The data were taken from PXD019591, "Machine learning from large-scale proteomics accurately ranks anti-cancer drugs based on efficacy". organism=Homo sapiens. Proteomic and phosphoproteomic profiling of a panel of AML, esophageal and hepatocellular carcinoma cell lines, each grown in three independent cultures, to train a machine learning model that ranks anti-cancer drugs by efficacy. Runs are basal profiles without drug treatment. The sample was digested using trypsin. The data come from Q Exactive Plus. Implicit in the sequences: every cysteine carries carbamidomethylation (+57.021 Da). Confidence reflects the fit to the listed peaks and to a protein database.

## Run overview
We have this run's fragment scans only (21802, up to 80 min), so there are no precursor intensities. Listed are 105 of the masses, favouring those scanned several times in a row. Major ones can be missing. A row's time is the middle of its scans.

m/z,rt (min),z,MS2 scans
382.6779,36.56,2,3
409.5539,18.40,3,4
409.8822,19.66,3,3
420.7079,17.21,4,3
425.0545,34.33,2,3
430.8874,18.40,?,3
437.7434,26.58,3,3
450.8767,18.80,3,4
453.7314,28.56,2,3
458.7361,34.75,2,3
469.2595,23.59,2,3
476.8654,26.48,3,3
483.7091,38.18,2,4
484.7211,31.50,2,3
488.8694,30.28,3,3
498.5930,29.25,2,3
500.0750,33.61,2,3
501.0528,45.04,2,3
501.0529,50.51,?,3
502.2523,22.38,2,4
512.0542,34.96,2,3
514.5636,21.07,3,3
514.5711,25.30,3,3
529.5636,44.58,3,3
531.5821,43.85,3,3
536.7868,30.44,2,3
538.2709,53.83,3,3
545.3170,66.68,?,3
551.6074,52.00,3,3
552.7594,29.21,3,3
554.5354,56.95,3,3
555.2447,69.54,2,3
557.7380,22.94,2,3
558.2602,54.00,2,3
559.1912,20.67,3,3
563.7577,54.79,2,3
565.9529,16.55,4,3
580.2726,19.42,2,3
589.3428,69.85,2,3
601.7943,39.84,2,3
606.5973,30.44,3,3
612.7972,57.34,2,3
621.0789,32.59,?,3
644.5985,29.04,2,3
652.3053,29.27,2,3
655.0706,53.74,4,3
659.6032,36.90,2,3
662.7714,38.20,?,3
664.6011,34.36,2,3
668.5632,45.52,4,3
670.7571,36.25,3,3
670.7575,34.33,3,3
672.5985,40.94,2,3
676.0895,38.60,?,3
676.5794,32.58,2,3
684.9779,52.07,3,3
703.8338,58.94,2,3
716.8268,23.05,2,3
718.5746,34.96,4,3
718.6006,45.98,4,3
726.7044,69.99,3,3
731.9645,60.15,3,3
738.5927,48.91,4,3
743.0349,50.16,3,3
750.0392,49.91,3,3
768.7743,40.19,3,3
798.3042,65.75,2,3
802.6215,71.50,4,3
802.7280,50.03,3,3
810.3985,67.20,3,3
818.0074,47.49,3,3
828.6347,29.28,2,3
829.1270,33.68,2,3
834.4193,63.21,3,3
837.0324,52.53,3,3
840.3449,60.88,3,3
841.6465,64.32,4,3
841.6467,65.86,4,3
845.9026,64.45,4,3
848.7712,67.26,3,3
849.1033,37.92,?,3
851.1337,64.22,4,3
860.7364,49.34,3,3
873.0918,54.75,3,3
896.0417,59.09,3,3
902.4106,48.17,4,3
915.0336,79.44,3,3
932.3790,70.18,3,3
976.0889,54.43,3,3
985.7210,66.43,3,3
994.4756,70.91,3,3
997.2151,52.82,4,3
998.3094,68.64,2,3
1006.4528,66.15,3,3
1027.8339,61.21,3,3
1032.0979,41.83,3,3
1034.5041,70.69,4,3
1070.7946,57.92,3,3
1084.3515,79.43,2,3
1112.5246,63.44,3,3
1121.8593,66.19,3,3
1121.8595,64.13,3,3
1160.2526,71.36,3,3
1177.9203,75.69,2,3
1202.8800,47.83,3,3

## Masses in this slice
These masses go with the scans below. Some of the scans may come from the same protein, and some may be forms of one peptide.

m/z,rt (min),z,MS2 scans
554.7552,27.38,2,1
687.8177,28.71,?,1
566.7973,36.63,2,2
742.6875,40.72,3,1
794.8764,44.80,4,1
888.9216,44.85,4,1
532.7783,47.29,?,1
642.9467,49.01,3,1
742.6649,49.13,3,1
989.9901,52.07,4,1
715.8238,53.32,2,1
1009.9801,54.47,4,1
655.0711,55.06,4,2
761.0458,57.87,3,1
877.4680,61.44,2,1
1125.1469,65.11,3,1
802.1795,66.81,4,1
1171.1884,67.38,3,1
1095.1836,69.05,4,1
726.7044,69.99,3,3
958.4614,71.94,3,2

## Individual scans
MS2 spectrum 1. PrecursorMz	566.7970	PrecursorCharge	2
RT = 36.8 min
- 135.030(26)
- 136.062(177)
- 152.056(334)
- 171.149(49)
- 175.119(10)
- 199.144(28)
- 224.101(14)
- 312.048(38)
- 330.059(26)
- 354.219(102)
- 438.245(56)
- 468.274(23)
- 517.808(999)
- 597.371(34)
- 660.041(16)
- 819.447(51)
Putative peptide: VVELRPPS[+79.9663]R - 0.99
Source protein: PHD and RING finger domain-containing protein 1 (PHRF1, Q9P1Y6)
Fragment assignments: 171.15 a2; 175.12 y1; 199.14 b2; 354.22 y6-H3PO4++; 438.25 y4-H3PO4; 468.27 y8-H3PO4++; 517.81 precursor-H3PO4++; 597.37 b5

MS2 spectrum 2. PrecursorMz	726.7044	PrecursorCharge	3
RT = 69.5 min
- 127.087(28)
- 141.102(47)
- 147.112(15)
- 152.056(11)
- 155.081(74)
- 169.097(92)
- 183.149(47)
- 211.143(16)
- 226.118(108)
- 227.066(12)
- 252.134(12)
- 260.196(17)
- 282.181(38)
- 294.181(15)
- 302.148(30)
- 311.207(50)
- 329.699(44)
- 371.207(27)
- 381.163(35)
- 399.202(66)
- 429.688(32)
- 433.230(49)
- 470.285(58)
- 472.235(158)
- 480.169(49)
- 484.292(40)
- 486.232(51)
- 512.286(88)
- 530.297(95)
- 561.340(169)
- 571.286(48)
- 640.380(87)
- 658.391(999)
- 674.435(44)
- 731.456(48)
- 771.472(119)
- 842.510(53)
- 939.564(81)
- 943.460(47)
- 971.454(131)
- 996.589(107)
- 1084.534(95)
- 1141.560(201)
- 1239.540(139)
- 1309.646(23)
Putative peptide: [-17.0265]-QDDS[+79.9663]PPRPIIGPALPPGFIK - 0.99
Source protein: GPALPP motifs-containing protein 1 (GPALPP1, Q8IXQ4)
Fragment assignments: 127.09 int. GP-CO; 141.10 int. PA-CO; 147.11 y1; 155.08 int. GP; 169.10 int. PA; 183.15 int. PI-CO; 211.14 int. PI; 226.12 int. GPA; 227.07 b2; 252.13 int. PPG; 260.20 y2; 282.18 int. PAL; 302.15 int. PGF; 329.70 y6++; 381.16 b7-H3PO4++; 399.20 int. PPGF; 429.69 b8-H3PO4++; 470.29 y9++; 486.23 b9-H3PO4++; 512.29 int. PPGFI; 561.34 y5; 571.29 b11-H3PO4++; 658.39 y6; 674.44 int. PPRPII; 771.47 y7; 842.51 y8; 939.56 y9; 971.45 b9-H3PO4; 996.59 y10; 1084.53 b10-H3PO4; 1141.56 b11-H3PO4; 1239.54 b11; 1309.65 b13-H3PO4

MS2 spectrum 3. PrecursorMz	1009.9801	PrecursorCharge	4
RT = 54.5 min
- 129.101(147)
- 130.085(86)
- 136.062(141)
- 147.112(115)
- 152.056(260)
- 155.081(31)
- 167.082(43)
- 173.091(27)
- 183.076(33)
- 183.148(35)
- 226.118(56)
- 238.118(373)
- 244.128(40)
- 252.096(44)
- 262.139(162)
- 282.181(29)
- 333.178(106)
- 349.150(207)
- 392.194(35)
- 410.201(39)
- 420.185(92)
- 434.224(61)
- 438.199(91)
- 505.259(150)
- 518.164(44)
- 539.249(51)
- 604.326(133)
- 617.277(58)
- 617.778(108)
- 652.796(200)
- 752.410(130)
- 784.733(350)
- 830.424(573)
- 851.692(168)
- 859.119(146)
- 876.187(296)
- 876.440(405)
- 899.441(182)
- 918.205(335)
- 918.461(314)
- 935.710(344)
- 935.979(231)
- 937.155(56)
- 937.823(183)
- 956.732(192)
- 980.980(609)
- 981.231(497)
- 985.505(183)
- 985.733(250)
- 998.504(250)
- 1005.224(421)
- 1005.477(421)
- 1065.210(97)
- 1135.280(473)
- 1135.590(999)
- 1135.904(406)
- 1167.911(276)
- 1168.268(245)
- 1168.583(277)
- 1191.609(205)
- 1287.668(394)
Putative peptide: EAS[+79.9663]PAPLAQGEPGREDLPTRLPALGEAHVS[+79.9663]PEVATADK - 0.90
Source protein: PHD and RING finger domain-containing protein 1 (PHRF1, Q9P1Y6)
Fragment assignments: 129.10 y1-H2O; 130.09 y1-NH3; 147.11 y1; 173.09 a2; 183.08 b2-H2O; 244.13 y2-H2O; 262.14 y2; 282.18 int. APL; 333.18 y3; 434.22 y4; 438.20 b5-H3PO4; 505.26 y5; 518.16 b5-H2O; 604.33 y6; 617.28 y11++; 652.80 y12++; 784.73 y22+++; 830.42 y8; 899.44 y9-H3PO4; 918.21 y35++++; 918.46 y35++++ isotope; 998.50 y10-H3PO4; 1005.48 precursor-H2O++++; 1167.91 y33+++

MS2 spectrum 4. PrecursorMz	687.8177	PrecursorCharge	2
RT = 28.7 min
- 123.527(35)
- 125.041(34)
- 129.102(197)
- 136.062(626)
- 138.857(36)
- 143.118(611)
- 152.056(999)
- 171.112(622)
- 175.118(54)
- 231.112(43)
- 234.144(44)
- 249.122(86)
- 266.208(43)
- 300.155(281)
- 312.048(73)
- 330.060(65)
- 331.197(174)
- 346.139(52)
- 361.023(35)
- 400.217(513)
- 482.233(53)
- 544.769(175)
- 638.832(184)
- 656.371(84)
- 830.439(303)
Putative peptide: AVEFSSGAKS[+79.9663]PSK - 0.95
Source protein: Adenomatous polyposis coli protein (APC, P25054)
Fragment assignments: 129.10 y1-H2O; 143.12 a2; 171.11 b2; 234.14 y2; 300.16 b3; 331.20 y3; 400.22 y4-H3PO4; 638.83 precursor-H3PO4++; 656.37 y7-H3PO4; 830.44 y9-H3PO4

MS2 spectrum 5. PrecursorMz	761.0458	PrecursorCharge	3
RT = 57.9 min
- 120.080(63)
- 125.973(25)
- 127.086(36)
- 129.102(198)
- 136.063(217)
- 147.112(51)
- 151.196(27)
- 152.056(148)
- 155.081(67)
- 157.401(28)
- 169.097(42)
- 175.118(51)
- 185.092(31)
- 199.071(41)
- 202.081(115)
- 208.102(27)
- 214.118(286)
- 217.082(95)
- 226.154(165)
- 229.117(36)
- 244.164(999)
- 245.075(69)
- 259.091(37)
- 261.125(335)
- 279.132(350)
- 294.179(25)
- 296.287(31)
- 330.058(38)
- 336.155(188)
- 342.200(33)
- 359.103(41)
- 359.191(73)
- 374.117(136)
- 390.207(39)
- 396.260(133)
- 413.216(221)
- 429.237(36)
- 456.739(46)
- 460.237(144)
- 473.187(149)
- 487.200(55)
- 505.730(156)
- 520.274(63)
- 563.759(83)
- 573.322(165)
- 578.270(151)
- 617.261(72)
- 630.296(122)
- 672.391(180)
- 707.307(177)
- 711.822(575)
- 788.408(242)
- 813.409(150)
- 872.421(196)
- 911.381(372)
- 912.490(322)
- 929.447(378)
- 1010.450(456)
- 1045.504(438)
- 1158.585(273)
Putative peptide: KVS[+79.9663]VSESNVLLDEEVLTDPK - 0.55 / KVSVS[+79.9663]ESNVLLDEEVLTDPK - 0.35 / KVSVSES[+79.9663]NVLLDEEVLTDPK - 0.10
Source protein: Neurofibromin (NF1, P21359)
Fragment assignments (top candidate): 129.10 y1-H2O; 147.11 y1; 199.07 int. SE-H2O; 202.08 int. SN; 214.12 int. NV; 217.08 int. SE; 226.15 y2-H2O; 229.12 int. LD; 244.16 y2; 245.08 int. DE; 259.09 int. EE; 342.20 int. LLD; 359.19 y3; 374.12 int. DEE; 396.26 b4-H3PO4; 456.74 b9-H3PO4++; 460.24 y4; 473.19 int. DEEV; 487.20 int. LDEE; 505.73 b9++; 573.32 y5; 672.39 y6; 813.41 b8-H3PO4; 911.38 b8; 1010.45 b9; 1045.50 y9; 1158.59 y10

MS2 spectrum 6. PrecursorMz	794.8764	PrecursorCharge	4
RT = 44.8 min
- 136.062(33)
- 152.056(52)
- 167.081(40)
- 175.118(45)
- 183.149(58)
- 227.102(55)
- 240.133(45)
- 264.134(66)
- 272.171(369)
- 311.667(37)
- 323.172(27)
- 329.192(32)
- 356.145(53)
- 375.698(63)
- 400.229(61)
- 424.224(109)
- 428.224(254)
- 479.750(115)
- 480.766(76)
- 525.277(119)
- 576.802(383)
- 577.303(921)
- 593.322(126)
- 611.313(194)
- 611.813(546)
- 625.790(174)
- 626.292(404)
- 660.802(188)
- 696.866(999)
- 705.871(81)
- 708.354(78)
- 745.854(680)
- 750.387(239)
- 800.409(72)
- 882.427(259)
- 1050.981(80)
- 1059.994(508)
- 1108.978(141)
Putative peptide: RVGDPPQPLPEEPMEVQGAERAS[+79.9663]PEPQR - 0.90
Source protein: Large proline-rich protein BAG6 (BAG6, P46379)
Fragment assignments: 175.12 y1; 311.67 b6++; 323.17 int. PPQ; 356.15 int. PEE; 375.70 b7++; 400.23 y3; 424.22 b8++; 428.22 b4; 480.77 b9++; 525.28 b5; 750.39 b7; 882.43 y16-H3PO4++; 1059.99 y19-H3PO4++; 1108.98 y19++

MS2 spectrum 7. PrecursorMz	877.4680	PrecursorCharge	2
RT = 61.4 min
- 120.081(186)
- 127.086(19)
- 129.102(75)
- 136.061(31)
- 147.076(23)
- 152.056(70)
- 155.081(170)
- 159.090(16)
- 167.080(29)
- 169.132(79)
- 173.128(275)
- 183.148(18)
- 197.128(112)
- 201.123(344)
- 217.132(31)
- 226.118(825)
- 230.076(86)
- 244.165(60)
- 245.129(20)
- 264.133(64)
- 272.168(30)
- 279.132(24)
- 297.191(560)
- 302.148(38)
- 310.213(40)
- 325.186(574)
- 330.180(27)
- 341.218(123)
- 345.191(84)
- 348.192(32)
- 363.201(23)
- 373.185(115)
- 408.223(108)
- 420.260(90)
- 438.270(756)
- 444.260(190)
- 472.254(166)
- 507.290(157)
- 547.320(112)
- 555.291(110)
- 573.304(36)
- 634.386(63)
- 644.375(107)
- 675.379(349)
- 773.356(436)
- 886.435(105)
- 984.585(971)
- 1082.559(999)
Putative peptide: TVFPGAVPVLPAS[+79.9663]PPPK - 0.99
Source protein: Epidermal growth factor receptor substrate 15-like 1 (EPS15L1, Q9UBC2)
Fragment assignments: 120.08 Imm-F; 127.09 int. PG-CO; 129.10 y1-H2O; 155.08 int. PG; 169.13 int. VP-CO; 173.13 a2; 197.13 int. VP; 201.12 b2; 217.13 int. FP-CO; 226.12 int. PGA; 244.17 y2; 245.13 int. FP; 302.15 int. FPG; 310.21 int. PVL; 325.19 int. PGAV; 330.18 b3-H2O; 341.22 y3; 348.19 b3; 373.19 int. FPGA; 420.26 y4-H2O; 438.27 y4; 507.29 y5-H3PO4; 555.29 b6-H2O; 573.30 b6; 675.38 y7-H3PO4; 773.36 y7; 886.44 y8; 984.59 y10-H3PO4; 1082.56 y10

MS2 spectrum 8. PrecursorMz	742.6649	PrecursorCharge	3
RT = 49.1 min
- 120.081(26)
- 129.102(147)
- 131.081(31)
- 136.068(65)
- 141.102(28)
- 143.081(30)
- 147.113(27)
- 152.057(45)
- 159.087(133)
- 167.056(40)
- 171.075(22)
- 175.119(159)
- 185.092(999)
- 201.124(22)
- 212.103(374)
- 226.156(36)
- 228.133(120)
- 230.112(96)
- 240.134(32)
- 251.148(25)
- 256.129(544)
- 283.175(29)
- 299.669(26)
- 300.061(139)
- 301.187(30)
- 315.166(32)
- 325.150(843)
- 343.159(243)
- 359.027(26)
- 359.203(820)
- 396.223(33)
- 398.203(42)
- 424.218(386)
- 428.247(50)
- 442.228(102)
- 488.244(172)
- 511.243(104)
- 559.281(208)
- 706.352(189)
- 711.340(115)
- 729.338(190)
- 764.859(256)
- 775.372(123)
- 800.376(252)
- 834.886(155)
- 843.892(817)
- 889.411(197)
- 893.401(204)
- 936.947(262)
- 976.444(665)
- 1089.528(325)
Putative peptide: [+42.0106]-AAASVSAASGSHLSNS[+79.9663]FAEPSR - 0.98
Source protein: Centrosomal protein of 57 kDa (CEP57, Q86XR8)
Fragment assignments: 120.08 Imm-F; 143.08 int. AA; 175.12 y1; 185.09 b2; 201.12 int. LS; 212.10 int. AAS-H2O; 228.13 a3; 230.11 int. AAS; 251.15 int. HL; 256.13 b3; 315.17 a4; 325.15 b4-H2O; 343.16 b4; 359.20 y3; 424.22 b5-H2O; 442.23 b5; 488.24 y4; 559.28 y5; 706.35 y6; 729.34 y14-H3PO4++; 764.86 y15-H3PO4++; 775.37 y7-H3PO4; 800.38 y16-H3PO4++; 843.89 y17-H3PO4++; 889.41 y8-H3PO4; 936.95 y19-H3PO4++; 976.44 y9-H3PO4; 1089.53 y10-H3PO4

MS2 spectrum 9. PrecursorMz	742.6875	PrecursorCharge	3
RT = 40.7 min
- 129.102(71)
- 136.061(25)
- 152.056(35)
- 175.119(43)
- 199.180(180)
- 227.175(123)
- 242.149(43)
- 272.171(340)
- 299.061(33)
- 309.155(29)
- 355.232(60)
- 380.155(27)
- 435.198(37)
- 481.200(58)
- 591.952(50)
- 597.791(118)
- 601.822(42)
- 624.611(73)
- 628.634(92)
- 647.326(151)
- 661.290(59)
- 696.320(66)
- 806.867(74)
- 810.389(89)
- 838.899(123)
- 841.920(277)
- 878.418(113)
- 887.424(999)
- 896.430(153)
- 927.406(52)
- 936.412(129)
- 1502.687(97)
Putative peptide: LLQPGGGPDVGTGAPRPGCS[+79.9663]PR - 0.85 / LLQPGGGPDVGT[+79.9663]GAPRPGCSPR - 0.05
Source protein: Torsin-4A (TOR4A, Q9NXH8)
Fragment assignments (top candidate): 175.12 y1; 199.18 a2; 227.18 b2; 242.15 int. LQ; 272.17 y2; 355.23 b3; 481.20 int. PGGGPD; 597.79 y12-H3PO4++; 624.61 y19+++; 647.33 y13-H3PO4++; 696.32 y13++; 810.39 y17-H3PO4++; 838.90 y18-H3PO4++; 887.42 y19-H3PO4++; 927.41 y19-H2O++; 936.41 y19++

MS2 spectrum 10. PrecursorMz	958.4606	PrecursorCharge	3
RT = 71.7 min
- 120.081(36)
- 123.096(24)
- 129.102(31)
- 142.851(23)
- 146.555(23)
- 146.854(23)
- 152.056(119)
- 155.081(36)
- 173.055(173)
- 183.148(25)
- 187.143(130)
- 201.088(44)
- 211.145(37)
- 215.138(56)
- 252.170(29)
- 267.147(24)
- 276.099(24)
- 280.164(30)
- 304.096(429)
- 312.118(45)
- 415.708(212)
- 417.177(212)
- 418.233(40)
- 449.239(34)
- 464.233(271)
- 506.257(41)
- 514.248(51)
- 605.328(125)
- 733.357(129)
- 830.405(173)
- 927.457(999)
Putative peptide: EAEALLQSMGLTPES[+79.9663]PIVPPPMSPSSK - 0.35 / EAEALLQSMGLT[+79.9663]PESPIVPPPMSPSSK - 0.20 / EAEALLQS[+79.9663]MGLTPESPIVPPPMSPSSK - 0.05 / none of these - 0.40
Source protein: Isoform 2B of Cytoplasmic dynein 1 intermediate chain 2 (DYNC1I2, Q13409-2), if the peptide is right
Fragment assignments (top candidate): 129.10 y1-H2O; 183.15 int. PI-CO; 187.14 int. LT-CO; 201.09 b2; 211.15 int. PI; 215.14 int. LT; 276.10 int. SMG; 312.12 b3-H2O; 415.71 y8++; 418.23 y4; 464.23 y9++; 514.25 b5; 733.36 y7; 830.41 y8; 927.46 y9

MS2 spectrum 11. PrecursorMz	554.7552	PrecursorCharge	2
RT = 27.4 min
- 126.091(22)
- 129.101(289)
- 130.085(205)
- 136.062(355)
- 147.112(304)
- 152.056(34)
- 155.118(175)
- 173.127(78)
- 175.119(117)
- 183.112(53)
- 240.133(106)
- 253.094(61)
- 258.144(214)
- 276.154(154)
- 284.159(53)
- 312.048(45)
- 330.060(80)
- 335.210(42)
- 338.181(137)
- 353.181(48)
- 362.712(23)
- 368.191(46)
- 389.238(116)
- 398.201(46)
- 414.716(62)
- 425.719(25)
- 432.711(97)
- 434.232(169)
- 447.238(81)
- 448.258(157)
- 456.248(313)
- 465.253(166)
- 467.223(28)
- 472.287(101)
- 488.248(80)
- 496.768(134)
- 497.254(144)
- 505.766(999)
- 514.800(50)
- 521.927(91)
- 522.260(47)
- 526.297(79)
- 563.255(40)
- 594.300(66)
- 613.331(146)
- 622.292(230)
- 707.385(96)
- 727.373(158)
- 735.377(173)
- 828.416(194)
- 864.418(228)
Putative peptide: S[+79.9663]LTNSHLEK - 0.99
Source protein: Sodium-coupled neutral amino acid symporter 1 (SLC38A1, Q9H2H9)
Fragment assignments: 129.10 y1-H2O; 130.09 y1-NH3; 147.11 y1; 183.11 b2-H3PO4; 253.09 a2; 258.14 y2-H2O; 276.15 y2; 284.16 b3-H3PO4; 338.18 int. SHL; 368.19 b7-H3PO4++; 389.24 y3; 398.20 b4-H3PO4; 414.72 y7++; 432.71 b8-H3PO4++; 467.22 int. SHLE; 505.77 precursor-H3PO4++; 526.30 y4; 613.33 y5; 622.29 b6-H3PO4; 727.37 y6; 735.38 b7-H3PO4; 828.42 y7; 864.42 b8-H3PO4

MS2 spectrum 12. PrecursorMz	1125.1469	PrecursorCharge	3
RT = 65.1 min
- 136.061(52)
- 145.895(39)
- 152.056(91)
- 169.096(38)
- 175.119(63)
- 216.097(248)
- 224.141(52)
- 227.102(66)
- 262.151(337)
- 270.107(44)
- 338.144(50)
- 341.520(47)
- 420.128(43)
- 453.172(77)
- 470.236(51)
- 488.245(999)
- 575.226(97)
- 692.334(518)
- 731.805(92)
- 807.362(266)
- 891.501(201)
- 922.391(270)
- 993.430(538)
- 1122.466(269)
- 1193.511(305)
Putative peptide: SQLQALHIGLDS[+79.9663]SS[+79.9663]IGSGPGDAEADDGFPESR - 0.15 / SQLQALHIGLDS[+79.9663]S[+79.9663]SIGSGPGDAEADDGFPESR - 0.15 / SQLQALHIGLDS[+79.9663]SSIGS[+79.9663]GPGDAEADDGFPESR - 0.15 / SQLQALHIGLDSS[+79.9663]S[+79.9663]IGSGPGDAEADDGFPESR - 0.15 / none of these - 0.40
Source protein: Rho-associated protein kinase 2 (ROCK2, O75116), if the peptide is right
Fragment assignments (top candidate): 175.12 y1; 216.10 b2; 227.10 int. PE; 262.15 y2; 270.11 int. PGD; 470.24 y4-H2O; 488.25 y4; 692.33 y6; 731.81 y14++; 807.36 y7; 891.50 b8; 922.39 y8; 993.43 y9; 1122.47 y10; 1193.51 y11

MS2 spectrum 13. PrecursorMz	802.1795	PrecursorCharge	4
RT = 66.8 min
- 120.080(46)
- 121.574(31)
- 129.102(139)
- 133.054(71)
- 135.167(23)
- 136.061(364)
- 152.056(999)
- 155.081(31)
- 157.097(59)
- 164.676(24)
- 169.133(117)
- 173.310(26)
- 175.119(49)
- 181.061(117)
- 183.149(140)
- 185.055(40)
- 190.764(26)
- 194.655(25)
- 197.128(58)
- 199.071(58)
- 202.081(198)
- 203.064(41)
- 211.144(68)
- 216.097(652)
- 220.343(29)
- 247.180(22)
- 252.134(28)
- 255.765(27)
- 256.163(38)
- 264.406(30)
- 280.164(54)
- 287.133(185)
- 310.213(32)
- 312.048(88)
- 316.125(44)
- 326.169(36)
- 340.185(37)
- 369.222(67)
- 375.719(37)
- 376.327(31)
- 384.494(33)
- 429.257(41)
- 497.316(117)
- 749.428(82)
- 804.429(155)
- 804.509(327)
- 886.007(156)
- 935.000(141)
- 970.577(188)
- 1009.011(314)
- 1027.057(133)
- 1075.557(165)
Putative peptide: NSNPVIAELSQAINSGTLLSKPS[+79.9663]PPLPPKR - 0.85 / none of these - 0.15
Source protein: Phosphatase and actin regulator 4 (PHACTR4, Q8IZ21)
Fragment assignments: 175.12 y1; 185.06 b2-NH3; 202.08 b2; 287.13 int. SQA; 310.21 int. PVI; 316.13 b3; 497.32 y4; 804.51 y7; 886.01 y17-H3PO4++; 935.00 y17++; 970.58 y9-H3PO4; 1027.06 y19++

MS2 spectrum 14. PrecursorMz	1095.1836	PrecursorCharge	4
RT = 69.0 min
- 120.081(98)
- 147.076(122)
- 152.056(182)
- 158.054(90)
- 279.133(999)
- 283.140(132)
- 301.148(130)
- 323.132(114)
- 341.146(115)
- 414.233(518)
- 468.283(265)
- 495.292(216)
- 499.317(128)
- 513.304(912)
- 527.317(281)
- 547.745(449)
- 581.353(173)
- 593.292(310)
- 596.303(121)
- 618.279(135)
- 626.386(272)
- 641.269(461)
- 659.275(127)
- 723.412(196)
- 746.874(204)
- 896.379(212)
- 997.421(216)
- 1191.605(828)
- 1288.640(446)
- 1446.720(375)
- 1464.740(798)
Putative peptide: QTQWDPPTWES[+79.9663]PGDDASLEHEAEMDLGT[+79.9663]PTYDENPMK - 0.25 / QTQWDPPTWES[+79.9663]PGDDAS[+79.9663]LEHEAEMDLGTPTYDENPMK - 0.15 / QTQWDPPT[+79.9663]WES[+79.9663]PGDDASLEHEAEMDLGTPTYDENPMK - 0.05 / QTQWDPPTWESPGDDAS[+79.9663]LEHEAEMDLGT[+79.9663]PTYDENPMK - 0.05 / none of these - 0.50
Source protein: Histone-lysine N-methyltransferase SETD2 (SETD2, Q9BYW2), if the peptide is right
Fragment assignments (top candidate): 341.15 b3-NH3; 547.75 y9++; 618.28 y5; 641.27 b5-H2O; 659.28 b5; 896.38 y7; 997.42 y8

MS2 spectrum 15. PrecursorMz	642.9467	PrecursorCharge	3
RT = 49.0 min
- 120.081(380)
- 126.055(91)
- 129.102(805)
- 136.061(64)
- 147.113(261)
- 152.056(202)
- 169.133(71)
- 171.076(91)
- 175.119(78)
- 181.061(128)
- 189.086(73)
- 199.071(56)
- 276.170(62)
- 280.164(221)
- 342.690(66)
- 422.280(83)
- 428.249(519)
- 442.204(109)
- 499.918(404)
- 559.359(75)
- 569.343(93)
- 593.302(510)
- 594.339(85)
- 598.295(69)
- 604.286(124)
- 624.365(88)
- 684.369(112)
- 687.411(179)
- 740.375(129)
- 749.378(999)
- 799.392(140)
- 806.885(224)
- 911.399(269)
Putative peptide: ESDPFRGS[+79.9663]ATDDFFKK - 0.70 / ESDPFRGSAT[+79.9663]DDFFKK - 0.20
Source protein: Epidermal growth factor receptor substrate 15-like 1 (EPS15L1, Q9UBC2)
Fragment assignments (top candidate): 120.08 Imm-F; 129.10 y1-H2O; 147.11 y1; 189.09 a2; 199.07 b2-H2O; 342.69 y5++; 422.28 y3; 569.34 y4; 684.37 y5; 749.38 y13-H3PO4++; 799.39 y6; 806.89 y14-H3PO4++

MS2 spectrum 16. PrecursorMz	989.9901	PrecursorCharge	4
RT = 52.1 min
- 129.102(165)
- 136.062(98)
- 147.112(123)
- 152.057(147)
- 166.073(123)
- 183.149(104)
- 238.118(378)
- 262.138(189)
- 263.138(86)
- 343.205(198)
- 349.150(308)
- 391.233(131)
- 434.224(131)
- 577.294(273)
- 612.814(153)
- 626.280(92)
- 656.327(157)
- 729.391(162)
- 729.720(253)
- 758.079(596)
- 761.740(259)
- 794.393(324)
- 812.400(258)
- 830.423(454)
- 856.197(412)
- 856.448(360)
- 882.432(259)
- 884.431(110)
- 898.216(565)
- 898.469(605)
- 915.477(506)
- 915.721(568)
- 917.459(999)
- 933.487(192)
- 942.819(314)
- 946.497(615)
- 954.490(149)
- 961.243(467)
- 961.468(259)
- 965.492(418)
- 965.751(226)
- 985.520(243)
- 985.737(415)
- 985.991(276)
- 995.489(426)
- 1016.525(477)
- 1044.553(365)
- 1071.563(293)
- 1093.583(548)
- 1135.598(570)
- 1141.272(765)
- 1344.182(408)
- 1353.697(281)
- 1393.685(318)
Against scan 3, the neutral mass is about 79.96 Da lighter. Recurring here: that scan's y1, y2, y4 and y8. Moved by the same mass, divided by the ion's charge: that scan's y11++ to 577.29, y12++ to 612.81, y22+++ to 758.08, y35++++ to 898.22.
Putative peptide: EAS[+79.9663]PAPLAQGEPGREDLPTRLPALGEAHVSPEVATADK - 0.85 / none of these - 0.15
Source protein: PHD and RING finger domain-containing protein 1 (PHRF1, Q9P1Y6)
Fragment assignments: 129.10 y1-H2O; 147.11 y1; 262.14 y2; 434.22 y4; 577.29 y11++; 612.81 y12++; 758.08 y22+++; 830.42 y8; 898.22 y35++++; 898.47 y35++++ isotope; 917.46 y9; 942.82 y27+++; 965.49 precursor-H3PO4++++; 965.75 precursor-H3PO4++++ isotope; 985.74 precursor-NH3++++; 985.99 precursor-NH3++++ isotope; 1016.53 y10; 1071.56 y21-NH3++; 1353.70 b27-H3PO4++

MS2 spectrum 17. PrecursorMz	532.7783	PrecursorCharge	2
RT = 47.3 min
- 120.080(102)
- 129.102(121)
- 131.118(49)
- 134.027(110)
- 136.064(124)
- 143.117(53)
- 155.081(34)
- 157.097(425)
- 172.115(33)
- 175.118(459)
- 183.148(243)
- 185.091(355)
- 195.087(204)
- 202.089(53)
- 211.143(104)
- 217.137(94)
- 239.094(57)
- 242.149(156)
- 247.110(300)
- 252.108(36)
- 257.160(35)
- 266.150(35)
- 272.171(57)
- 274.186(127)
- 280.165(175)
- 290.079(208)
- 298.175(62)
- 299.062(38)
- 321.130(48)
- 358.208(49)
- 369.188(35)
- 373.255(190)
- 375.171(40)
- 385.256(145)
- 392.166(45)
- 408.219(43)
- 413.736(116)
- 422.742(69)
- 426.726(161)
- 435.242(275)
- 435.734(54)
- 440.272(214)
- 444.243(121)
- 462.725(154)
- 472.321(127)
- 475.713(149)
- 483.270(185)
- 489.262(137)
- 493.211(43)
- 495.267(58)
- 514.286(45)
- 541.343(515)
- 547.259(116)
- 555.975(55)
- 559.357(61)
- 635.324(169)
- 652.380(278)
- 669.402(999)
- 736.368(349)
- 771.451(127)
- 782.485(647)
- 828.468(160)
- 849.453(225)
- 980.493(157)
Putative peptide: SPLQS[+79.9663]VVVR - 0.99
Source protein: Thyroid hormone receptor-associated protein 3 (THRAP3, Q9Y2W1)
Fragment assignments: 157.10 a2; 175.12 y1; 183.15 int. PL-CO; 185.09 b2; 211.14 int. PL; 242.15 int. LQ; 257.16 y2-NH3; 274.19 y2; 280.17 b3-H2O; 298.18 b3; 373.26 y3; 408.22 b4-H2O; 440.27 y8-H3PO4++; 472.32 y4; 489.26 y8++; 541.34 y5-H3PO4; 669.40 y6-H3PO4; 782.49 y7-H3PO4

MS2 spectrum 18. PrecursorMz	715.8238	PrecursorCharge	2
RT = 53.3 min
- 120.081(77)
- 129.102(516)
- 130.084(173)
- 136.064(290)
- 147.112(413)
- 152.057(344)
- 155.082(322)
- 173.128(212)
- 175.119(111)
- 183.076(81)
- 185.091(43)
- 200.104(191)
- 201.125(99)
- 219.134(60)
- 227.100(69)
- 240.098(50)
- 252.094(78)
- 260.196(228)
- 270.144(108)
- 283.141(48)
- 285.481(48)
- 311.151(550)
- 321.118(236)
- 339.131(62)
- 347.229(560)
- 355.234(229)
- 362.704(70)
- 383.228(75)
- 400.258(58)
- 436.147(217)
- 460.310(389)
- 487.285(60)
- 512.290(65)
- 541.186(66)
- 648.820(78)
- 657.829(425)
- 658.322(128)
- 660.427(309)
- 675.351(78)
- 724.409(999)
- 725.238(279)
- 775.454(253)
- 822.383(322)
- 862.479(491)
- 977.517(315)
Putative peptide: QAS[+79.9663]SDSDSILSLK - 0.50 / QASS[+79.9663]DSDSILSLK - 0.50
Source protein: Adenomatous polyposis coli protein (APC, P25054)
Fragment assignments (top candidate): 129.10 y1-H2O; 130.08 y1-NH3; 147.11 y1; 183.08 b2-NH3; 200.10 b2; 260.20 y2; 347.23 y3; 460.31 y4; 660.43 y6; 775.45 y7; 862.48 y8; 977.52 y9

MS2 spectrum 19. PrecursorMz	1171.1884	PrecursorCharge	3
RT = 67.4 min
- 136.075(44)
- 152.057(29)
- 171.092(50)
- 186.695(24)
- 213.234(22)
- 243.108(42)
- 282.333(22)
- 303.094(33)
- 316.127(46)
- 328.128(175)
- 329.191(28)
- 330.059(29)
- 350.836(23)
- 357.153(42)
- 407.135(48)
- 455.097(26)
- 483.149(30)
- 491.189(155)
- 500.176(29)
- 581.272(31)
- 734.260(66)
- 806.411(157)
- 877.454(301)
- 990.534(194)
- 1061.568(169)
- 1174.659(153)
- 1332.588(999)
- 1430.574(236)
Putative peptide: YRTS[+79.9663]GS[+79.9663]DEEQEGAGAINQNVALAIAGNNFNLK - 0.20 / YRT[+79.9663]SGS[+79.9663]DEEQEGAGAINQNVALAIAGNNFNLK - 0.10 / YRT[+79.9663]S[+79.9663]GSDEEQEGAGAINQNVALAIAGNNFNLK - 0.10 / Y[+79.9663]RTSGS[+79.9663]DEEQEGAGAINQNVALAIAGNNFNLK - 0.10 / none of these - 0.50
Source protein: Dedicator of cytokinesis protein 8 (DOCK8, Q8NF50), if the peptide is right
Fragment assignments (top candidate): 136.08 Imm-Y; 243.11 int. AGN; 357.15 int. NQN; 806.41 y7; 877.45 y8; 990.53 y9; 1061.57 y10; 1174.66 y11; 1430.57 b27-NH3++

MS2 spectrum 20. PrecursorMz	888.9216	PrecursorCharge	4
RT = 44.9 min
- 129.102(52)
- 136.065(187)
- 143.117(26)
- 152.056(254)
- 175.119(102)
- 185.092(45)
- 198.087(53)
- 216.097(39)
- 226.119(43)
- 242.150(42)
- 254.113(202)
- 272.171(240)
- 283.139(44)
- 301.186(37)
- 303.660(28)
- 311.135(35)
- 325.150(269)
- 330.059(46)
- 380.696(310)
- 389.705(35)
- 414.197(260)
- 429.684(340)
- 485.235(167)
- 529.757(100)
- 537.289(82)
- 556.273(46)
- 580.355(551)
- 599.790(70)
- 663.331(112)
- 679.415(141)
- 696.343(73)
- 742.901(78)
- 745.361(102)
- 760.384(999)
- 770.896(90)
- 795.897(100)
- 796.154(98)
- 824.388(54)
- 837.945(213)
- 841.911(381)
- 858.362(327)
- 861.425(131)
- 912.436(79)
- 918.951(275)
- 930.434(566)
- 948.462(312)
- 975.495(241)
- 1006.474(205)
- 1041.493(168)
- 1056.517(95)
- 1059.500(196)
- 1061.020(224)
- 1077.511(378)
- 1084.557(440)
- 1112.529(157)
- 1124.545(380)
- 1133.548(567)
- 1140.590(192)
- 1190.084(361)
Putative peptide: LLRQS[+79.9663]PPLPGREEEPGLGDSGIQSTPGS[+79.9663]GHAPR - 0.90
Source protein: Palmitoyltransferase ZDHHC5 (ZDHHC5, Q9C0B5)
Fragment assignments: 175.12 y1; 198.09 int. QS-H2O; 216.10 int. QS; 242.15 int. IQ; 272.17 y2; 303.66 y6-H3PO4++; 380.70 y8-H3PO4++; 414.20 int. QSTP; 429.68 y8++; 537.29 y5; 580.36 b5-H3PO4; 663.33 y7-H3PO4; 760.38 y8-H3PO4; 841.91 b14++; 858.36 y8; 861.43 y9-H3PO4; 918.95 b16++; 948.46 y10-H3PO4; 975.50 b17++; 1084.56 b21-H3PO4++; 1124.55 b21-H2O++; 1133.55 b21++; 1190.08 b22++

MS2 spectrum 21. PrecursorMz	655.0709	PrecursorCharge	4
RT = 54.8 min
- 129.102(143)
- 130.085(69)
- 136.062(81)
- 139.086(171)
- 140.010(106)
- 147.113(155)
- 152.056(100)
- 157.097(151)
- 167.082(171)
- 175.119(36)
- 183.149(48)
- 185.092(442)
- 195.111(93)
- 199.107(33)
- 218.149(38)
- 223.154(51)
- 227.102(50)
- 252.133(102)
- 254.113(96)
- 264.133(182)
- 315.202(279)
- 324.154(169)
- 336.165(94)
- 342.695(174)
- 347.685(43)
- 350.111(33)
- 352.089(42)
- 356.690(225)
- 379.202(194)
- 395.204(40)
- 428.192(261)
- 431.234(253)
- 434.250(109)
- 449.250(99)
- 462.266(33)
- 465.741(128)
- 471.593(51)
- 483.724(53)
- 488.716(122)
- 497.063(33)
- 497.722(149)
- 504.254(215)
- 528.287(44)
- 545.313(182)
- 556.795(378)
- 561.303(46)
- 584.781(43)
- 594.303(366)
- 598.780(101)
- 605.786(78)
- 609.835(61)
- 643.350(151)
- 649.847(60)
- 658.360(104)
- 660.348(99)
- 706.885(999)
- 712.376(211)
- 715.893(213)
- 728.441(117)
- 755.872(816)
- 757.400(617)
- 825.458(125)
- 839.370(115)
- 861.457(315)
Putative peptide: SPS[+79.9663]PPLPTHIPPEPPRT[+79.9663]PPFPAK - 0.70 / S[+79.9663]PSPPLPTHIPPEPPRT[+79.9663]PPFPAK - 0.20 / SPSPPLPT[+79.9663]HIPPEPPRT[+79.9663]PPFPAK - 0.05
Source protein: Phosphatase and actin regulator 4 (PHACTR4, Q8IZ21)
Fragment assignments (top candidate): 129.10 y1-H2O; 130.09 y1-NH3; 147.11 y1; 157.10 a2; 167.08 b2-H2O; 185.09 b2; 195.11 int. PP; 199.11 int. PT; 218.15 y2; 227.10 int. PE; 254.11 b3-H3PO4; 315.20 y3; 324.15 int. PPE; 336.17 int. PTH; 352.09 b3; 449.25 int. LPTH; 462.27 y4; 488.72 b9-H2O++; 497.72 b9++; 504.25 y13+++; 545.31 y10-H3PO4++; 561.30 b6-H3PO4; 594.30 y10++; 609.84 y11-H3PO4++; 643.35 int. PPLPTH; 658.36 b7-H3PO4; 706.89 y13-H3PO4++; 755.87 y13++; 839.37 b8-H2O

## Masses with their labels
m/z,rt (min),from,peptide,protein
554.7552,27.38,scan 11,S[+79.9663]LTNSHLEK,SLC38A1
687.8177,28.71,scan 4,AVEFSSGAKS[+79.9663]PSK,APC
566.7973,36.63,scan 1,VVELRPPS[+79.9663]R,PHRF1
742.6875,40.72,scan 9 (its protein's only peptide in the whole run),LLQPGGGPDVGTGAPRPGCS[+79.9663]PR (site uncertain),TOR4A (rests on one peptide)
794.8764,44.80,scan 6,RVGDPPQPLPEEPMEVQGAERAS[+79.9663]PEPQR,BAG6
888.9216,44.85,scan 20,LLRQS[+79.9663]PPLPGREEEPGLGDSGIQSTPGS[+79.9663]GHAPR,ZDHHC5
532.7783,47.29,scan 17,SPLQS[+79.9663]VVVR,THRAP3
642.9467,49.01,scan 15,ESDPFRGS[+79.9663]ATDDFFKK (site uncertain),EPS15L1
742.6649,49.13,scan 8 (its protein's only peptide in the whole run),[+42.0106]-AAASVSAASGSHLSNS[+79.9663]FAEPSR,CEP57 (rests on one peptide)
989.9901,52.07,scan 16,EAS[+79.9663]PAPLAQGEPGREDLPTRLPALGEAHVSPEVATADK,PHRF1
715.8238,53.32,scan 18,QAS[+79.9663]SDSDSILSLK (site uncertain),APC
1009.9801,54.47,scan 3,EAS[+79.9663]PAPLAQGEPGREDLPTRLPALGEAHVS[+79.9663]PEVATADK,PHRF1
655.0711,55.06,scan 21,SPS[+79.9663]PPLPTHIPPEPPRT[+79.9663]PPFPAK (site uncertain),PHACTR4
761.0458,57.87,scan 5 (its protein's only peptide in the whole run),KVS[+79.9663]VSESNVLLDEEVLTDPK (site uncertain),NF1 (rests on one peptide)
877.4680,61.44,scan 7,TVFPGAVPVLPAS[+79.9663]PPPK,EPS15L1
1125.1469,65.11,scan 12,SQLQALHIGLDS[+79.9663]SS[+79.9663]IGSGPGDAEADDGFPESR (only a guess),"ROCK2, if the peptide is right"
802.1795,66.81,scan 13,NSNPVIAELSQAINSGTLLSKPS[+79.9663]PPLPPKR,PHACTR4
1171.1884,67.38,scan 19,YRTS[+79.9663]GS[+79.9663]DEEQEGAGAINQNVALAIAGNNFNLK (only a guess),"DOCK8, if the peptide is right"
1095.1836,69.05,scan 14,QTQWDPPTWES[+79.9663]PGDDASLEHEAEMDLGT[+79.9663]PTYDENPMK (only a guess),"SETD2, if the peptide is right"
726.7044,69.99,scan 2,[-17.0265]-QDDS[+79.9663]PPRPIIGPALPPGFIK,GPALPP1
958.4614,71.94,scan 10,EAEALLQSMGLTPES[+79.9663]PIVPPPMSPSSK (only a guess),"DYNC1I2, if the peptide is right"

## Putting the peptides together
- Scans 1, 3 and 16: 2 peptides of PHD and RING finger domain-containing protein 1 (PHRF1, Q9P1Y6). These scans cover residues 984-992 and 1200-1237 of its 1649 residues.
- Scans 4 and 18: 2 peptides of Adenomatous polyposis coli protein (APC, P25054). These scans cover residues 1351-1363 and 2127-2139 of its 2843 residues.
- Scans 7 and 15: 2 peptides of Epidermal growth factor receptor substrate 15-like 1 (EPS15L1, Q9UBC2). These scans cover residues 217-233 and 665-680 of its 864 residues.
- Scans 13 and 21: 2 peptides of Phosphatase and actin regulator 4 (PHACTR4, Q8IZ21). These scans cover residues 269-298 and 342-364 of its 702 residues.